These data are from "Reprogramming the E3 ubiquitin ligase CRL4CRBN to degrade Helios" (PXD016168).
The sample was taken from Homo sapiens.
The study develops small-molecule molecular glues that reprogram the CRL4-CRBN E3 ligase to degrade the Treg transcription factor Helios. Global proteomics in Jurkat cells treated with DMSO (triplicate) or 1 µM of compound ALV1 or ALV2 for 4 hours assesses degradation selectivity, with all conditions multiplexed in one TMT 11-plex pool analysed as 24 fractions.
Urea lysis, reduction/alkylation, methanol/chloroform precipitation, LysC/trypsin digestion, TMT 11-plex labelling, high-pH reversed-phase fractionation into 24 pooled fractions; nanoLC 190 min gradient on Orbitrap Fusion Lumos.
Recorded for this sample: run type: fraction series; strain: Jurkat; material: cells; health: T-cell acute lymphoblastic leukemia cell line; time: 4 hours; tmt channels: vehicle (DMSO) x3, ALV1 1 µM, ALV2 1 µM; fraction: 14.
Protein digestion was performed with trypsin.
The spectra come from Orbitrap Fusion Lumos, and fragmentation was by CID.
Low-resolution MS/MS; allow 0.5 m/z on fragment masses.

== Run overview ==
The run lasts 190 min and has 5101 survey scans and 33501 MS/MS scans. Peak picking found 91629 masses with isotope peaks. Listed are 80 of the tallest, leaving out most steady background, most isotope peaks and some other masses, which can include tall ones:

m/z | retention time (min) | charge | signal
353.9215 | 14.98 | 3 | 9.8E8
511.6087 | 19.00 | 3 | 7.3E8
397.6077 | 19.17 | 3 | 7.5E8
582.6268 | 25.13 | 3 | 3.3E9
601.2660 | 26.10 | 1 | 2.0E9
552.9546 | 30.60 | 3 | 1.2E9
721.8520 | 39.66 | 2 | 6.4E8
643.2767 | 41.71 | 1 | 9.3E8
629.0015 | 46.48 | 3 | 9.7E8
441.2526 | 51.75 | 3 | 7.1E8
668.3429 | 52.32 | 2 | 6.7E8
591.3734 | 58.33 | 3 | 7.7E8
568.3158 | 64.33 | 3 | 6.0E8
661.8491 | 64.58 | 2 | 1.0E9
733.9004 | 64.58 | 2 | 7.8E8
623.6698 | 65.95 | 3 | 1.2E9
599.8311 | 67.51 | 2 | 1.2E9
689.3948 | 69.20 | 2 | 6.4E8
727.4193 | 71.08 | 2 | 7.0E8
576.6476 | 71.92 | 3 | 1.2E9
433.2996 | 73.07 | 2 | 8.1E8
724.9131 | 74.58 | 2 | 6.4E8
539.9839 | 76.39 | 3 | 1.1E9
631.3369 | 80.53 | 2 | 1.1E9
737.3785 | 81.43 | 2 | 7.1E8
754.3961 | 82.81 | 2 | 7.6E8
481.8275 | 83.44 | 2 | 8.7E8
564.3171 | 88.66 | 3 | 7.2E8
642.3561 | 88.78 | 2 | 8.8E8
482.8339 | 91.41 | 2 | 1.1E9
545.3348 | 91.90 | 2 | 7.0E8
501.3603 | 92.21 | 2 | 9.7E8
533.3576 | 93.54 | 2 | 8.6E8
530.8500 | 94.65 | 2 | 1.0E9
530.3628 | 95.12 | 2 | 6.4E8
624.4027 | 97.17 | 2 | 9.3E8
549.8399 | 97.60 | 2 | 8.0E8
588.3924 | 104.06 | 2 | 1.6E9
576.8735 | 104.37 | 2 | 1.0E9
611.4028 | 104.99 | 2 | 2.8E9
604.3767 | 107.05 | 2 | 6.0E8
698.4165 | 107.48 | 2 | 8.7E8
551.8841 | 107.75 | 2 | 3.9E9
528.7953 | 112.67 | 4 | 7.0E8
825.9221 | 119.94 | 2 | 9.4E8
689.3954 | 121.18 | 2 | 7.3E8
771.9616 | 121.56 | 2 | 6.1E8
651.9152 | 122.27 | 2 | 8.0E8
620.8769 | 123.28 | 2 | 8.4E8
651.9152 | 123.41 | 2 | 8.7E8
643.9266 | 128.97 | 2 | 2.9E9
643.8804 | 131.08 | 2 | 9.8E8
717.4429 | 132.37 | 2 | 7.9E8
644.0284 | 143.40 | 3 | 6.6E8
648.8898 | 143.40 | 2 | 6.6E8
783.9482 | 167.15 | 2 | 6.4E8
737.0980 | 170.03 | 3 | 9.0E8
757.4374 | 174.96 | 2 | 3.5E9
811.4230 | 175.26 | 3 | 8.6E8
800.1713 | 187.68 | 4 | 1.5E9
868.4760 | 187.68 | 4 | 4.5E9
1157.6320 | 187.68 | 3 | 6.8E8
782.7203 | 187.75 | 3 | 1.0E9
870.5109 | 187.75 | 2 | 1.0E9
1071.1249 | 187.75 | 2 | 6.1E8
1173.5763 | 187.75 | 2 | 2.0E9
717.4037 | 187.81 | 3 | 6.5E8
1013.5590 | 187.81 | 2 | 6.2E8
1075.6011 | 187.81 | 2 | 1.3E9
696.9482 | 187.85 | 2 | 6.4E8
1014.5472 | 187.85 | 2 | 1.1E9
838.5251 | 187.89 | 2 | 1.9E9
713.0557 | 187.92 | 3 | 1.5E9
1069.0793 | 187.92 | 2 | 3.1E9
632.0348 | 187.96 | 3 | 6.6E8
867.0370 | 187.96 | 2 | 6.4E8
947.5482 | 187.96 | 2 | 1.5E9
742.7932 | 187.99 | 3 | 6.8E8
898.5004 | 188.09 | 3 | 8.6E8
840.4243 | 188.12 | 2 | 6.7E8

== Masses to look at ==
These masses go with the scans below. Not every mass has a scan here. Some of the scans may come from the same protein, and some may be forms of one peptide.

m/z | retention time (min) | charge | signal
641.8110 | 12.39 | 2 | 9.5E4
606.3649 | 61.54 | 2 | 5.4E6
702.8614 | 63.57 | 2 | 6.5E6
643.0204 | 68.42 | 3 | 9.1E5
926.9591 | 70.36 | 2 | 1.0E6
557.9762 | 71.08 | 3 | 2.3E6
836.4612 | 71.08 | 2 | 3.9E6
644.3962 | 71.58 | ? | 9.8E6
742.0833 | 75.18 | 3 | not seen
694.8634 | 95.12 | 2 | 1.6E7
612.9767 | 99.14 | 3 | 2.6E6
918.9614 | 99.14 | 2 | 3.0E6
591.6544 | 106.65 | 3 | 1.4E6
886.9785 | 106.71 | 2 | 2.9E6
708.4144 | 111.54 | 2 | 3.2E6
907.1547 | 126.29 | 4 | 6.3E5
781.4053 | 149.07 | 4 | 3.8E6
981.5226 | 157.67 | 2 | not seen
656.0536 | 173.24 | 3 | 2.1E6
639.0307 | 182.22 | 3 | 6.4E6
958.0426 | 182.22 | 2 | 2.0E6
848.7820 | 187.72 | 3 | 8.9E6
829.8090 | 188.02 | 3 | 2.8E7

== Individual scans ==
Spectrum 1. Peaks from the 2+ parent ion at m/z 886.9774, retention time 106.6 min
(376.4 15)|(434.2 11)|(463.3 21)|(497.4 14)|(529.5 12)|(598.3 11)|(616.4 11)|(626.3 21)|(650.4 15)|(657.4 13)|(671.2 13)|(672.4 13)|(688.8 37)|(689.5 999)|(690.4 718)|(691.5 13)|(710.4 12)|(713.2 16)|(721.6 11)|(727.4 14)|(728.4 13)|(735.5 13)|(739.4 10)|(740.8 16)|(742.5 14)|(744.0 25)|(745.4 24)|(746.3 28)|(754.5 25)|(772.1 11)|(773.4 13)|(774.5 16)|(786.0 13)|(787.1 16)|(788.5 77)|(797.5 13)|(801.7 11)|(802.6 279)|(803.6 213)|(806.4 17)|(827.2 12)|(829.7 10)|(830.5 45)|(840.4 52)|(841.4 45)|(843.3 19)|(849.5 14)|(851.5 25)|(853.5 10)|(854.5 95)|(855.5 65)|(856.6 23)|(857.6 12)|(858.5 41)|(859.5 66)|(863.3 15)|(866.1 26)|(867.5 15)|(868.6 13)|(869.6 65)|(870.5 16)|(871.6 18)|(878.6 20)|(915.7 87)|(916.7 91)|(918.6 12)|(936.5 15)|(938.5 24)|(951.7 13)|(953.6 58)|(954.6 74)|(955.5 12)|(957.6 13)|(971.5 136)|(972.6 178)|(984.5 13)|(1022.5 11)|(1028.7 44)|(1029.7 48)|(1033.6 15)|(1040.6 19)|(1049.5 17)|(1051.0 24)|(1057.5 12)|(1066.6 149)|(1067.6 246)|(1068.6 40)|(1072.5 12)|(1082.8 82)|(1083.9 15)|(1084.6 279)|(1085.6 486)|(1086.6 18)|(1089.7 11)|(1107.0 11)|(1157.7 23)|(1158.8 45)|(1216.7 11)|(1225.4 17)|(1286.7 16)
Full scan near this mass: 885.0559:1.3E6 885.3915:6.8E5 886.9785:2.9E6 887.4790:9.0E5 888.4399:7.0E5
Interpreted peaks:
463.3,y2
689.5,y4
745.4,b7
802.6,y5
830.5,a8
840.4,b8-H2O
858.5,b8
915.7,y6
953.6,b9-H2O
954.6,b9-NH3
955.5,b9-NH3 isotope
971.5,b9
1028.7,y7
1066.6,b10-H2O
1067.6,b10-NH3
1068.6,b10-NH3 isotope
1084.6,b10
1157.7,y8
Likeliest peptide: TEDAAQELLLPESK(tmt) (secure)

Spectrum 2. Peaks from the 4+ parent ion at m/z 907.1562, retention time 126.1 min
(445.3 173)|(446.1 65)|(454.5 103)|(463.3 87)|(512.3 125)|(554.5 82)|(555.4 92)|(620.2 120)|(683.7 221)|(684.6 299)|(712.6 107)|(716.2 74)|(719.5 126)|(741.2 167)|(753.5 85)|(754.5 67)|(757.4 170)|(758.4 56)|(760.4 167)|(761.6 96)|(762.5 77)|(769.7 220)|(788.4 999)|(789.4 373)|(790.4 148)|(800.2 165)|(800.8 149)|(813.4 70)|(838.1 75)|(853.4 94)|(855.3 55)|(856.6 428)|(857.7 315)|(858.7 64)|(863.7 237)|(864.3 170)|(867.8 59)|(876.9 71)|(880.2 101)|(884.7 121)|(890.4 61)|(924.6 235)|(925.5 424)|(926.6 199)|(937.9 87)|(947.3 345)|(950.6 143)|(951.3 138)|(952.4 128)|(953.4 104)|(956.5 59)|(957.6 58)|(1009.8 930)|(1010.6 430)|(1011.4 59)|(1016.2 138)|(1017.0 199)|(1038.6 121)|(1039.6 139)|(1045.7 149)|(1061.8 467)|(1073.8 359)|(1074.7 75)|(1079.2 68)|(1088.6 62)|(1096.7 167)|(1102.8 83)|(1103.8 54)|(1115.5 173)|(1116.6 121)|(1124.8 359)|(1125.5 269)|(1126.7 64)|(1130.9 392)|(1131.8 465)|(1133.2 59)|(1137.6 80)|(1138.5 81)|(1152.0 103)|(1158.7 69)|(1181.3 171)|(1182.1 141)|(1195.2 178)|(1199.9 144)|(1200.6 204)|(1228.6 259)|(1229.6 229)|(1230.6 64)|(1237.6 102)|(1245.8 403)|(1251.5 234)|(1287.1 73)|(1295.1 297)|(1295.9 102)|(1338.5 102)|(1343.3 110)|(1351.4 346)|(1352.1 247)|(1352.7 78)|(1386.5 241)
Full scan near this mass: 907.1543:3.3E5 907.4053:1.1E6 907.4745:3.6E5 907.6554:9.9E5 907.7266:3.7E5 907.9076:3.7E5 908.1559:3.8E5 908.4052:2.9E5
Interpreted peaks:
445.3,y4
446.1,y4 isotope
683.7,b9++
788.4,y7
789.4,y7 isotope
853.4,b5
864.3,y15++
925.5,y8
926.6,y8 isotope
950.6,b14++
1016.2,b15++
1038.6,y9
1102.8,y19++
1115.5,b7
1116.6,b7 isotope
1124.8,b17++
1130.9,y20++
1137.6,y10
1181.3,b18++
1199.9,y21++
1228.6,b8
1229.6,b8 isotope
1351.4,b21++
Likeliest peptide: (tmt)-YGENC(cam)VYLHGDSC(cam)DMC(cam)GLQVLHPMDAAQR (secure)

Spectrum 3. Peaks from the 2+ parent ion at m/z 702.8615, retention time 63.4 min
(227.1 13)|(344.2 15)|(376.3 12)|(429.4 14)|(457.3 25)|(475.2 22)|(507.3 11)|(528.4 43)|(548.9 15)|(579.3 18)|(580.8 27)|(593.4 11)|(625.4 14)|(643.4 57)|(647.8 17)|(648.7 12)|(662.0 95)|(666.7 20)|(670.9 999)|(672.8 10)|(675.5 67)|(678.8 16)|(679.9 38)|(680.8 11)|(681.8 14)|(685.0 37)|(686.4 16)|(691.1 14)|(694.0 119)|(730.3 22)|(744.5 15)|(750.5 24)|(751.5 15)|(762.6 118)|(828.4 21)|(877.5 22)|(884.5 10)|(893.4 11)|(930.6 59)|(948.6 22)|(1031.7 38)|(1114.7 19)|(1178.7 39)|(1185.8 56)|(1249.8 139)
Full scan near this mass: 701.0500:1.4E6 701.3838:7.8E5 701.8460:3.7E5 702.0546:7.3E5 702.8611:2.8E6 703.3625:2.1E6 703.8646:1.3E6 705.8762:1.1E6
Interpreted peaks:
429.4,a2
457.3,b2
475.2,y4
643.4,y6
675.5,b4
694.0,precursor-H2O++
730.3,y7
744.5,b5-H2O
762.6,b5
877.5,y8
930.6,b7
948.6,y9
1031.7,b8
1178.7,b9
1249.8,b10
Likeliest peptide: (tmt)-NLAFSPATM(ox)AH (secure)

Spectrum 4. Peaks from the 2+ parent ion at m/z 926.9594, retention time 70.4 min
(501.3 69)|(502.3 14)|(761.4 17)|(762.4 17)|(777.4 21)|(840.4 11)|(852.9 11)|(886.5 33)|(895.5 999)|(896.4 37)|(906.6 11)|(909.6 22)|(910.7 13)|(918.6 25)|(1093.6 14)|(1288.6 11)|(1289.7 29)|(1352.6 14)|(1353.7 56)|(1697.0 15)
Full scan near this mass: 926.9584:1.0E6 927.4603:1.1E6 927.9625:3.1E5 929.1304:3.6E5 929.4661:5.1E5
Interpreted peaks:
501.3,b3
502.3,b3 isotope
761.4,b5
Likeliest peptide: (tmt)-GVDMEGSQM(ox)TGINLR (uncertain); or (tmt)-GVDM(ox)EGSQMTGINLR (outside chance)
Too few site-determining ions to place the modification firmly.

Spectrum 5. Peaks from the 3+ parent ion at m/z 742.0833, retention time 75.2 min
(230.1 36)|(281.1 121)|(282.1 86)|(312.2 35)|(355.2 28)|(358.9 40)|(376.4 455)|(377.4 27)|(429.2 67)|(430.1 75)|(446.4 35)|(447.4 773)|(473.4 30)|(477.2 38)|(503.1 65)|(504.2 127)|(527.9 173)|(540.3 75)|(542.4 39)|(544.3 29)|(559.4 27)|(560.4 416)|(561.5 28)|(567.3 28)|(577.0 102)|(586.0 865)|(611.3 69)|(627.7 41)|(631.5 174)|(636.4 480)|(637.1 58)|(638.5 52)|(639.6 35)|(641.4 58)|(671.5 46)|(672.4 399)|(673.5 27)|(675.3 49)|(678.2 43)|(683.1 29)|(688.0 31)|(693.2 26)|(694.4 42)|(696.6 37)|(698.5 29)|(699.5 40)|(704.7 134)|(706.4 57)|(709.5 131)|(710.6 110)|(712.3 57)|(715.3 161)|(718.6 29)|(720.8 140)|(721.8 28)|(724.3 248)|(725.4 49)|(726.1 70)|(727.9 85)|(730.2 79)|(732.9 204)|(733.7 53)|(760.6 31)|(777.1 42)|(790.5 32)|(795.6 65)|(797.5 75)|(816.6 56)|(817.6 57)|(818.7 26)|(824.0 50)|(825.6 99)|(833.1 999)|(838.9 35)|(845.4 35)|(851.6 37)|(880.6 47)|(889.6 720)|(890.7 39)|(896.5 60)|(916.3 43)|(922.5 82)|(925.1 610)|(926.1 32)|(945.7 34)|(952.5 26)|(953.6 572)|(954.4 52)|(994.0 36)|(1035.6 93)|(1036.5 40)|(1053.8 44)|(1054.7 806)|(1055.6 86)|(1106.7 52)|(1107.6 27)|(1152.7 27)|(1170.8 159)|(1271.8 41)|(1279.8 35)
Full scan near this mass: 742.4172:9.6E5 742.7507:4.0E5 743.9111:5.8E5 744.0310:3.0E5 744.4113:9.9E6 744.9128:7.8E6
Interpreted peaks: none made
Likeliest peptide: none found

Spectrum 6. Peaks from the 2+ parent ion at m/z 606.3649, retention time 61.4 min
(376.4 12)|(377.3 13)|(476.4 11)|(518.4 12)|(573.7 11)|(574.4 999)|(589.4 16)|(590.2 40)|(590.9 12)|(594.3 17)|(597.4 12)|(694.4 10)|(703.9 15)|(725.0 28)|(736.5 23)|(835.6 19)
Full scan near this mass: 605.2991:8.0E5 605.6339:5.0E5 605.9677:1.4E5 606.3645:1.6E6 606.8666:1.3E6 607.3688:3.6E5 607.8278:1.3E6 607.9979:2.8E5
Interpreted peaks:
376.4,y1
518.4,y3
694.4,b4
736.5,y5
Likeliest peptide: (tmt)-M(ox)VFAAAK(tmt) (probable)

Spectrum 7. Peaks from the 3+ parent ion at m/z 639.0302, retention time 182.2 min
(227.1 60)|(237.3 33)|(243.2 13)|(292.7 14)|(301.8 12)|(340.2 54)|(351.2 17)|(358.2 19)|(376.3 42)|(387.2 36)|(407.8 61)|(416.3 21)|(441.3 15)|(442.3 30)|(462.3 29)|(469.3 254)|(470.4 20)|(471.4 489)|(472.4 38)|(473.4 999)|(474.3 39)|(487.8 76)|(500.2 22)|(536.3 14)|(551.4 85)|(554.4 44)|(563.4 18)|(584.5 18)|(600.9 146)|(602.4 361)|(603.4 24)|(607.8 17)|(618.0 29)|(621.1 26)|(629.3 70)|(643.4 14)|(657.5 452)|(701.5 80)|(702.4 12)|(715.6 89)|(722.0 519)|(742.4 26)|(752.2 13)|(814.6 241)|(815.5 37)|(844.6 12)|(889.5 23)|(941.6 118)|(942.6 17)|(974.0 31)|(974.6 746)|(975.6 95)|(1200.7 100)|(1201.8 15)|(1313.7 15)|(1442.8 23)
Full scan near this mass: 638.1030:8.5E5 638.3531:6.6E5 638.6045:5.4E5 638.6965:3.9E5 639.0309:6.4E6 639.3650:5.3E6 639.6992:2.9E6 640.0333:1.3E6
Interpreted peaks:
237.3,y2++
376.3,y1
407.8,b5++
441.3,b2
462.3,y6-H2O++
471.4,y6++
473.4,y2
474.3,y2 isotope
487.8,b6++
551.4,y7++
554.4,b3
600.9,b8++
602.4,y3
603.4,y3 isotope
657.5,b9++
701.5,b4
702.4,b4 isotope
715.6,y4
722.0,b10++
814.6,b5
815.5,b5 isotope
844.6,y5
941.6,y6
942.6,y6 isotope
974.6,b6
975.6,b6 isotope
1200.7,b8
1201.8,b8 isotope
1442.8,b10
Likeliest peptide: (tmt)-PNIFLC(cam)PEIEPK(tmt) (secure)

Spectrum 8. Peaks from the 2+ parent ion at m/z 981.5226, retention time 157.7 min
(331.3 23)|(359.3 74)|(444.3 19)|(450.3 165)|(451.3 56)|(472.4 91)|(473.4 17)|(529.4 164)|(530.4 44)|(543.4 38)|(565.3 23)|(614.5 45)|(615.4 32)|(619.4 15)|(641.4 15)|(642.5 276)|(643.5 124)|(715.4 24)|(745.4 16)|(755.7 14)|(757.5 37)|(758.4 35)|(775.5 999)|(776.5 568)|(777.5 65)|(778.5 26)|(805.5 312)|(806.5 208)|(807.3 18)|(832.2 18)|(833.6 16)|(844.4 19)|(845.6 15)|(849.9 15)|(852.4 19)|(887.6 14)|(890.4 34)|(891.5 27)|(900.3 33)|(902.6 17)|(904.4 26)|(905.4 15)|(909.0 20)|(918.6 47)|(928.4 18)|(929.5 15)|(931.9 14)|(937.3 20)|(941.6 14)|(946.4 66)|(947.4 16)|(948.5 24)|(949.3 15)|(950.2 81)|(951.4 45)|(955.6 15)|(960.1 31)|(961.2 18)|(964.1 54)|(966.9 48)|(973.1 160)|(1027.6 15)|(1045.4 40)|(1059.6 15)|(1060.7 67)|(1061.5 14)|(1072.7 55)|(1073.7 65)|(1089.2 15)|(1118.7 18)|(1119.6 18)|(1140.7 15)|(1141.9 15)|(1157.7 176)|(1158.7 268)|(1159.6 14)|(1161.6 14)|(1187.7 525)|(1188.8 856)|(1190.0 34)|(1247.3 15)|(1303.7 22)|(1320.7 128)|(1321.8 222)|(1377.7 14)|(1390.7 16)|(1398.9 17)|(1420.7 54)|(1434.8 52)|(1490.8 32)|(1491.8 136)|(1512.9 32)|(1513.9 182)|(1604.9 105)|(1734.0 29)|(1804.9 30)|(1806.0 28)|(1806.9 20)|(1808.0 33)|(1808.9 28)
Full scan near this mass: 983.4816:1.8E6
Interpreted peaks:
331.3,a1
359.3,b1
450.3,y4
451.3,y4 isotope
472.4,b2
473.4,b2 isotope
529.4,b3
530.4,b3 isotope
565.3,y5
614.5,a4
642.5,b4
643.5,b4 isotope
757.5,y7-H2O
775.5,y7
776.5,y7 isotope
805.5,b5
806.5,b5 isotope
890.4,y8
1060.7,y10
1061.5,y10 isotope
1072.7,b8
1157.7,y11
1187.7,b9
1303.7,y12-NH3
1320.7,y12
1490.8,y14
1512.9,b12
Likeliest peptide: (tmt)-ELGIYPAVDPLDSTSR (secure)

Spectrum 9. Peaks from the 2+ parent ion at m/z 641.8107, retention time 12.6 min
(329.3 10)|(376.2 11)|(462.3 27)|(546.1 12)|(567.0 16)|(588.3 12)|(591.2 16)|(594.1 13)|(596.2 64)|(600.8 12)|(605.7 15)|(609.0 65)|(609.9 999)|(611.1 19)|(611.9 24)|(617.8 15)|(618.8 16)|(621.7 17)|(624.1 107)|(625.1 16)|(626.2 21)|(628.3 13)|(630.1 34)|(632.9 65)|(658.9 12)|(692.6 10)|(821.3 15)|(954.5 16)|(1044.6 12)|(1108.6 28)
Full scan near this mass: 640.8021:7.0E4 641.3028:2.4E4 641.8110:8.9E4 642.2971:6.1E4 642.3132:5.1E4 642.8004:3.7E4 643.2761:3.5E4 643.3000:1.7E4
Interpreted peaks:
462.3,y4
632.9,precursor-H2O++
1108.6,b8
Likeliest peptide: (tmt)-VSM(ox)EETADR (probable)

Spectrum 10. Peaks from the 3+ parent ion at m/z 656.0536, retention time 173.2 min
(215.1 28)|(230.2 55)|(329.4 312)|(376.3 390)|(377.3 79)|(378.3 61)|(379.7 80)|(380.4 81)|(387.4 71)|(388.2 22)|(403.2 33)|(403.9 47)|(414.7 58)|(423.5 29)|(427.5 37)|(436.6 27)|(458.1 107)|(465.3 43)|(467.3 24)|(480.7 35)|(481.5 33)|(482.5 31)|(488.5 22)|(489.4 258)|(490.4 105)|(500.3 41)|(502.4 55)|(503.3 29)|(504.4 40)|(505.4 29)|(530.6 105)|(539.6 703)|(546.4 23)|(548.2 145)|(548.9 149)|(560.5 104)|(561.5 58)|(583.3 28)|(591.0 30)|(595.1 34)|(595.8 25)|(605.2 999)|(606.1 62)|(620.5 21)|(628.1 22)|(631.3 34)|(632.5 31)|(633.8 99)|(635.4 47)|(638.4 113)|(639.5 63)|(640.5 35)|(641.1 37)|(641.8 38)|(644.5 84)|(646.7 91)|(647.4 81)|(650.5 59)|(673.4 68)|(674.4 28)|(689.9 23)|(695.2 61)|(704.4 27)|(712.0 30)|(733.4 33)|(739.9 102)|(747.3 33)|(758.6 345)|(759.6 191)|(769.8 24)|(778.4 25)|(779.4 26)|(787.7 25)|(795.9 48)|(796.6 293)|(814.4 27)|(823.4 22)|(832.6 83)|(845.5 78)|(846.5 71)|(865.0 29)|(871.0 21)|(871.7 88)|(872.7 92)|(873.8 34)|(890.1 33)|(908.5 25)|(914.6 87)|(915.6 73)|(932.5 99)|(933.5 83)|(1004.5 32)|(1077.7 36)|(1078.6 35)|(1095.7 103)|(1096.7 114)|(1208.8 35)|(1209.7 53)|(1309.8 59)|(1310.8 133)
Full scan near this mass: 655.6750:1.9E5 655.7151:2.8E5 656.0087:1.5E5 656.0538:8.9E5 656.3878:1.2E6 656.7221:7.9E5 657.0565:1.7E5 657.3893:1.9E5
Interpreted peaks:
329.4,b1 or y4++
376.3,y1
377.3,y1 isotope
458.1,b7-H2O++
489.4,y2
490.4,y2 isotope
539.6,b8-H2O++
546.4,a3
548.2,b8++
560.5,y3
605.2,b9++
638.4,y10-H2O++
673.4,b4
674.4,b4 isotope
739.9,b12++
758.6,y5
759.6,y5 isotope
845.5,b6
871.7,y6
914.6,b7-H2O
932.5,b7
1077.7,b8-H2O
1095.7,b8
1208.8,b9
1309.8,b10
Likeliest peptide: (tmt)-VNMVTASYITPALK(tmt) (secure)

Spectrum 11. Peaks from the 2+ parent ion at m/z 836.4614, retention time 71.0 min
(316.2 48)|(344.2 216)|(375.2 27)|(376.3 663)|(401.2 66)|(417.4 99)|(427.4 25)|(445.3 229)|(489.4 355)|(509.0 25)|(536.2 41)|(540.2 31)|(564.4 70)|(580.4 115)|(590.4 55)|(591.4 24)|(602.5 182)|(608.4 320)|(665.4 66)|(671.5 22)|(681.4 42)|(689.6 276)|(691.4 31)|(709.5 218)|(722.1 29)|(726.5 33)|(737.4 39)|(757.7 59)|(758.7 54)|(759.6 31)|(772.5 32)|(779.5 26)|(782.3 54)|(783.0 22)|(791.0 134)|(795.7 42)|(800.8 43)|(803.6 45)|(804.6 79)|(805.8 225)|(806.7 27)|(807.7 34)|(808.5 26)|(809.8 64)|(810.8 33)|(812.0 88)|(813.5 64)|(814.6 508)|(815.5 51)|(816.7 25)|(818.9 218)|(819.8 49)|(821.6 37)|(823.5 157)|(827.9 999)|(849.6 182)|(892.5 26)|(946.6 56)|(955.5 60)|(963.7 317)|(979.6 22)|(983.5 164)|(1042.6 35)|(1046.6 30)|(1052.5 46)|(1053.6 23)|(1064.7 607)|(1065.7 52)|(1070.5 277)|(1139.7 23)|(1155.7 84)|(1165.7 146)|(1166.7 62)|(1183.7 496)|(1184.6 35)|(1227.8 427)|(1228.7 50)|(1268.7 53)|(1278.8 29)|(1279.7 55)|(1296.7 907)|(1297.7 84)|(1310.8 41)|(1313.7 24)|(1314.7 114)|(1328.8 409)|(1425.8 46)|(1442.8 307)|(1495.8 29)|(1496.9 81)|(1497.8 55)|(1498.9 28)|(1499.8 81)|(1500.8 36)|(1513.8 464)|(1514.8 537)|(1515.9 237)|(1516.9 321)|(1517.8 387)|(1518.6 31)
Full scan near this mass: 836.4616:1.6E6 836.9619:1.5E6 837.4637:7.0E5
Interpreted peaks:
316.2,a1
344.2,b1
376.3,y1
417.4,a2
427.4,b2-H2O
445.3,b2
489.4,y2
580.4,a3
590.4,b3-H2O
602.5,y3
608.4,b3
671.5,y4-H2O
681.4,a4
689.6,y4
691.4,b4-H2O
709.5,b4
823.5,b5
827.9,precursor-H2O++
849.6,y5
946.6,y6-NH3
955.5,a6
963.7,y6
983.5,b6
1042.6,a7
1046.6,y7-H2O
1052.5,b7-H2O
1064.7,y7
1065.7,y7 isotope
1070.5,b7
1155.7,a8
1165.7,b8-H2O
1183.7,b8
1184.6,b8 isotope
1227.8,y8
1228.7,y8 isotope
1268.7,a9
1278.8,b9-H2O
1279.7,b9-NH3
1296.7,b9
1297.7,b9 isotope
1310.8,y9-H2O
1328.8,y9
Likeliest peptide: (tmt)-NTYTNC(cam)SLIK(tmt) (secure)

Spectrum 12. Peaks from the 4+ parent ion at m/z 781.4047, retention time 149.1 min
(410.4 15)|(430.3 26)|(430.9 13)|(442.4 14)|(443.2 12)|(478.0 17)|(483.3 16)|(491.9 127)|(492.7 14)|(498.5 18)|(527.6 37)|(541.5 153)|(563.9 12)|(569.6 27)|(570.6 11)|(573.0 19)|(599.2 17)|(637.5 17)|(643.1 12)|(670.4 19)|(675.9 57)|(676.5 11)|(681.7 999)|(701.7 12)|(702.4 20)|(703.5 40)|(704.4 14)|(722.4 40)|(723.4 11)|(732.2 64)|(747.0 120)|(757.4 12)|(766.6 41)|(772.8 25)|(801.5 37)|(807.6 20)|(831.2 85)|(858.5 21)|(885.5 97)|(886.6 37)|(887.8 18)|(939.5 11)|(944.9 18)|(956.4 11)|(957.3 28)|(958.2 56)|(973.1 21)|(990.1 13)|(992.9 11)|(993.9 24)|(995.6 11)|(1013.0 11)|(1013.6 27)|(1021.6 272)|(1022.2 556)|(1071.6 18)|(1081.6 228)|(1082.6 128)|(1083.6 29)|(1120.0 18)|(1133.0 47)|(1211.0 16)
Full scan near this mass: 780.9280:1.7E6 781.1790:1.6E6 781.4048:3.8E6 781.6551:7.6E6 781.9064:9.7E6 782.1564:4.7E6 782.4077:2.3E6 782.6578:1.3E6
Interpreted peaks:
430.3,y5++
491.9,b9++
541.5,b10++
681.7,y15+++
703.5,y4
722.4,b7
723.4,b7 isotope
732.2,b14++
747.0,y17+++
766.6,y10++
831.2,y11++
885.5,b8
886.6,b8 isotope
973.1,y14++
1021.6,y15++
1081.6,b10
1082.6,b10 isotope
Likeliest peptide: NNASHVVYPVPGNLEEEEWVRPVMK(tmt) (secure)

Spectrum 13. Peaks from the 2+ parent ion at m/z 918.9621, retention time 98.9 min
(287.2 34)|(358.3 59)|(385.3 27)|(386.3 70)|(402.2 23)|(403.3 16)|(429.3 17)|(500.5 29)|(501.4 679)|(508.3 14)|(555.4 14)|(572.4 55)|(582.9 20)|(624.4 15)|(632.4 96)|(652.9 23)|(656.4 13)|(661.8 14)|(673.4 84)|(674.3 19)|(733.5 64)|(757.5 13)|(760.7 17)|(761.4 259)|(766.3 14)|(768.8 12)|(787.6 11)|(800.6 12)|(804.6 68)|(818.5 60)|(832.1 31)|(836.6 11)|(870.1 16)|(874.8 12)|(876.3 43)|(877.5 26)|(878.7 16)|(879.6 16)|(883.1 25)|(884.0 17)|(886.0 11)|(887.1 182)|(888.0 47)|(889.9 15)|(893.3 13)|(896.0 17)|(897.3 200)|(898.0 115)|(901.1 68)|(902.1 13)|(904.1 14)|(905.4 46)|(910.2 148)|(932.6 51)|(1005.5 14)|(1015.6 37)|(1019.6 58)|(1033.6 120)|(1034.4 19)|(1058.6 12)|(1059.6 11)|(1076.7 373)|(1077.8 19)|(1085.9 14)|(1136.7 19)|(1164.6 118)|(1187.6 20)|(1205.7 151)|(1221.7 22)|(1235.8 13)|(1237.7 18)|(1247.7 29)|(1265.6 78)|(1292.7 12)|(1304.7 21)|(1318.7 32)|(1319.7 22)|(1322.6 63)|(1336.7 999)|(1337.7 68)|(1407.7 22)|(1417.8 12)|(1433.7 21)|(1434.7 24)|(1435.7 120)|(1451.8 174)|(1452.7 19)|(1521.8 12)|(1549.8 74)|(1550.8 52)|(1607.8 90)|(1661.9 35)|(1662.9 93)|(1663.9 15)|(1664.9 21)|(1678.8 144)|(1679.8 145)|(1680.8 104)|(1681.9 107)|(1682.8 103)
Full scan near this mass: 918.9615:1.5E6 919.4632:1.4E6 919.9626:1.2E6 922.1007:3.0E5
Interpreted peaks:
287.2,b1
358.3,a2
385.3,y3-NH3
386.3,b2
402.2,y3
501.4,b3
572.4,y5
632.4,b4
673.4,y6
674.3,y6 isotope
733.5,a5
761.4,b5
804.6,y7
818.5,b6
905.4,b7
910.2,precursor-H2O++
932.6,y8
1015.6,b8-H2O
1019.6,y9
1033.6,b8
1034.4,b8 isotope
1076.7,y10
1077.8,y10 isotope
1164.6,b9
1205.7,y11
1247.7,b10-H2O
1265.6,b10
1304.7,b11-H2O
1318.7,y12-H2O
1322.6,b11
1336.7,y12
1337.7,y12 isotope
1407.7,a12
1433.7,y13-H2O
1434.7,y13-NH3
1435.7,b12
1451.8,y13
1452.7,y13 isotope
1549.8,b13
1662.9,b14
1663.9,b14 isotope
Likeliest peptide: (tmt)-GVDMEGSQMTGINLR (secure)

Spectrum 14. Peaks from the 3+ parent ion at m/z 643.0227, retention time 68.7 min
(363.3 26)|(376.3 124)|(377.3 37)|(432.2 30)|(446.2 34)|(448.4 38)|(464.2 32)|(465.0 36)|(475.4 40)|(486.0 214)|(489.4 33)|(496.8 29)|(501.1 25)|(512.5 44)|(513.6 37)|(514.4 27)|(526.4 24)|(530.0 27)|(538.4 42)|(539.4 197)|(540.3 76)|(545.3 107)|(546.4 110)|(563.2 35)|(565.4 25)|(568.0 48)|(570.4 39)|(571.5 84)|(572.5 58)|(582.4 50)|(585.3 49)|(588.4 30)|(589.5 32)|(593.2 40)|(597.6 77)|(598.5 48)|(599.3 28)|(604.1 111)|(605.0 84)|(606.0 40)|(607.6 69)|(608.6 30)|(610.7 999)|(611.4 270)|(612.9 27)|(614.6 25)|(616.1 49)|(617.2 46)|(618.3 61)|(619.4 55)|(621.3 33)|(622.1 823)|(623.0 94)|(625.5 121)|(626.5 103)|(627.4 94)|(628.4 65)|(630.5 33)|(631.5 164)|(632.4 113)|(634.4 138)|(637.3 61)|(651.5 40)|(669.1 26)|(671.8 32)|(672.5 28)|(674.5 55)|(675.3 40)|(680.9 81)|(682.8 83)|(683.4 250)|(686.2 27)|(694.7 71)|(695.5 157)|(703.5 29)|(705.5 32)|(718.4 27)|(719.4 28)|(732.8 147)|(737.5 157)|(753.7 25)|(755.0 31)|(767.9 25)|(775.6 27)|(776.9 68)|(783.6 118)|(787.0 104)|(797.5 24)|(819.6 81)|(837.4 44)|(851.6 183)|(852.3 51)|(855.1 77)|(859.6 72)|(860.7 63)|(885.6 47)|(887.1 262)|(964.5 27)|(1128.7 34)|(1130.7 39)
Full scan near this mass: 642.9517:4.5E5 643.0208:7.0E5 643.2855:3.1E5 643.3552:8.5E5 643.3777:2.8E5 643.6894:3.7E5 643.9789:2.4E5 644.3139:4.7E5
Interpreted peaks: none made
Likeliest peptide: unassigned

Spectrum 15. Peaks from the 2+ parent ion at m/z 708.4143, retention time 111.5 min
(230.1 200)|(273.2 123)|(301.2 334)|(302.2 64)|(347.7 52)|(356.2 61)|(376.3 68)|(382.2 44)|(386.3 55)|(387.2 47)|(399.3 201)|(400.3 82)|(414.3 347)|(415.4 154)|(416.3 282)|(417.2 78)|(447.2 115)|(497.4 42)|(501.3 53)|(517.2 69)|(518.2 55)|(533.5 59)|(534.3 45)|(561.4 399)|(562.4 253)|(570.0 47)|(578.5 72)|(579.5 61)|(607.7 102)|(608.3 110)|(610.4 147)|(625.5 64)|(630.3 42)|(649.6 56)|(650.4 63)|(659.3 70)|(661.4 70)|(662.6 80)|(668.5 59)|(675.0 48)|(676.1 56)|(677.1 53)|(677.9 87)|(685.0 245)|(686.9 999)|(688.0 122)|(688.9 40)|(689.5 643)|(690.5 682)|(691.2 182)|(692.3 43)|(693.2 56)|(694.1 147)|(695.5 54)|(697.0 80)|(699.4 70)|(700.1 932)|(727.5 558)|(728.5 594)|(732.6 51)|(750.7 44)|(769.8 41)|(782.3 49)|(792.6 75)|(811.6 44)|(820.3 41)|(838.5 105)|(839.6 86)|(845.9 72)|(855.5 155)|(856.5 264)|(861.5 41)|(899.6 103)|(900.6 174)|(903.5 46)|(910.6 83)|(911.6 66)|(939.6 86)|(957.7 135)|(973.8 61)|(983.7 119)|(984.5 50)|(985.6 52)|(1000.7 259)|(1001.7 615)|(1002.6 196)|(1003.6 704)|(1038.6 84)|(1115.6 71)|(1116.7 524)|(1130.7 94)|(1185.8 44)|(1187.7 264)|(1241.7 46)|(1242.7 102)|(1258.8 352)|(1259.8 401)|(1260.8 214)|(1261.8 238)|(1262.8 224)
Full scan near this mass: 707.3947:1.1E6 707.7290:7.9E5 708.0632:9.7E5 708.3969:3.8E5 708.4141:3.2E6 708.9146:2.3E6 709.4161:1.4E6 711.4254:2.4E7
Interpreted peaks:
273.2,a1
301.2,b1
386.3,a2
399.3,y4-NH3
414.3,b2
416.3,y4
417.2,y4 isotope
517.2,y5
533.5,a3
561.4,b3
630.3,y6
661.4,a4
689.5,b4
727.5,y7
838.5,y8-NH3
855.5,y8
899.6,b6
985.6,y9-NH3
1000.7,b7
1002.6,y9
1115.6,y10
1241.7,b10
Likeliest peptide: (tmt)-ALFQPLTPGSR (secure)

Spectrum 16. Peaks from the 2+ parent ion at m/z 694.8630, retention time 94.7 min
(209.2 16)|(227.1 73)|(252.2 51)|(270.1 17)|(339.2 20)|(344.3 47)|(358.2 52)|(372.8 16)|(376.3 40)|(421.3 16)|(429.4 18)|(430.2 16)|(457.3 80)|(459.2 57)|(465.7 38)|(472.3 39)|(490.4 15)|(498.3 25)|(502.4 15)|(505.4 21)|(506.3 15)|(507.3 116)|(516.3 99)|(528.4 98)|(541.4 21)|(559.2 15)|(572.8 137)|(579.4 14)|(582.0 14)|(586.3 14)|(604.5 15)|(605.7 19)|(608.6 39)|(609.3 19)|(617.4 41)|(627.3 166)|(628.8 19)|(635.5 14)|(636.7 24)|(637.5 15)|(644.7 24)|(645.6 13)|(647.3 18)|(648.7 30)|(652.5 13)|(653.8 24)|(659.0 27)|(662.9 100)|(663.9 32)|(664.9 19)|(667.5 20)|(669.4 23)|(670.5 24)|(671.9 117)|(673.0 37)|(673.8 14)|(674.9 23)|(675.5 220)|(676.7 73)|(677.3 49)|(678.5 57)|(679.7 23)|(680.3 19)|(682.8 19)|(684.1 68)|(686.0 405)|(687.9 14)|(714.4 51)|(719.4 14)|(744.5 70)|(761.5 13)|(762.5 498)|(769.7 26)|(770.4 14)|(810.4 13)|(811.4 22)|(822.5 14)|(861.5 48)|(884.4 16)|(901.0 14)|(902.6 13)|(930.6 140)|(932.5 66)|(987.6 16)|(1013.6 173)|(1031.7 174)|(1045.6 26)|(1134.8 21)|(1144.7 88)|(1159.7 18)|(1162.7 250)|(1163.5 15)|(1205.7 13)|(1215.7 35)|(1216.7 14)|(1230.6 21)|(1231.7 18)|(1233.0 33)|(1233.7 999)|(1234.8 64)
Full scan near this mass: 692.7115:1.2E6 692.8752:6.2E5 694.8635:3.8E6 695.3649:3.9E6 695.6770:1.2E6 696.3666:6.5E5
Against scan 3, the neutral mass is about 16.00 Da lighter. Shared peaks include scan 3's b2, b4, b5, b7 and b8. Moved by the same mass: scan 3's b9 to 1162.7, b10 to 1233.7, y4 to 459.2, y6 to 627.3, y7 to 714.4.
Interpreted peaks:
227.1,y2
344.3,b1
358.2,y3
457.3,b2
459.2,y4
528.4,b3
627.3,y6
675.5,b4
676.7,b4 isotope
686.0,precursor-H2O++
714.4,y7
744.5,b5-H2O
762.5,b5
861.5,y8
930.6,b7
932.5,y9
1013.6,b8-H2O
1031.7,b8
1045.6,y10
1144.7,b9-H2O
1162.7,b9
1163.5,b9 isotope
1215.7,b10-H2O
1233.7,b10
1234.8,b10 isotope
Likeliest peptide: (tmt)-NLAFSPATMAH (secure)

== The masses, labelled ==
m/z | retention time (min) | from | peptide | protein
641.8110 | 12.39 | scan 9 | (tmt)-VSM(ox)EETADR | RNF213
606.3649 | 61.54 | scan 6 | (tmt)-M(ox)VFAAAK(tmt) | RNF213
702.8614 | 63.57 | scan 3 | (tmt)-NLAFSPATM(ox)AH | RNF213
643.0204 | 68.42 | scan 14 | unassigned | -
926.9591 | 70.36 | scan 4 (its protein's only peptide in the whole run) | (tmt)-GVDMEGSQM(ox)TGINLR (only a guess) | KCTD9, if the peptide is right (rests on one peptide)
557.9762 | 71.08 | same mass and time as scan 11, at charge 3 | (tmt)-NTYTNC(cam)SLIK(tmt) | CDK8
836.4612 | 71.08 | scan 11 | (tmt)-NTYTNC(cam)SLIK(tmt) | CDK8
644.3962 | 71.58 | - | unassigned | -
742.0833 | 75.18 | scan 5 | unassigned | -
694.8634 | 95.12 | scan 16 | (tmt)-NLAFSPATMAH | RNF213
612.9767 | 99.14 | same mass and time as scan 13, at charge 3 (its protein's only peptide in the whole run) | (tmt)-GVDMEGSQMTGINLR | KCTD9 (rests on one peptide)
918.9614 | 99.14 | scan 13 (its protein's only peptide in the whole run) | (tmt)-GVDMEGSQMTGINLR | KCTD9 (rests on one peptide)
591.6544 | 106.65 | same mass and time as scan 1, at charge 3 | TEDAAQELLLPESK(tmt) | RNF213
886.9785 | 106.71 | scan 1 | TEDAAQELLLPESK(tmt) | RNF213
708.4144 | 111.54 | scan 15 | (tmt)-ALFQPLTPGSR | TASOR
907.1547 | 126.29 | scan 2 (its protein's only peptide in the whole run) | (tmt)-YGENC(cam)VYLHGDSC(cam)DMC(cam)GLQVLHPMDAAQR | MKRN1 (rests on one peptide)
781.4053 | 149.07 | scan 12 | NNASHVVYPVPGNLEEEEWVRPVMK(tmt) | SMARCC2
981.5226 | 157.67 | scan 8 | (tmt)-ELGIYPAVDPLDSTSR | ATP5F1B
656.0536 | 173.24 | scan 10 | (tmt)-VNMVTASYITPALK(tmt) | AASS
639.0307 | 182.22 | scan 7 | (tmt)-PNIFLC(cam)PEIEPK(tmt) | SMARCC2
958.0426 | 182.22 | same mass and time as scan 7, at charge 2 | (tmt)-PNIFLC(cam)PEIEPK(tmt) | SMARCC2
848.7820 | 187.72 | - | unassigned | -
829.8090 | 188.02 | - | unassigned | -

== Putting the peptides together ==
- Scans 1, 3, 6, 9 and 16: 4 peptides of E3 ubiquitin-protein ligase RNF213 (RNF213, Q63HN8). These scans cover residues 234-247, 2547-2555, 2962-2968 and 4467-4477 of its 5207 residues.
- Scans 7 and 12: 2 peptides of SWI/SNF complex subunit SMARCC2 (SMARCC2, Q8TAQ2). These scans cover residues 140-151 and 172-196 of its 1214 residues.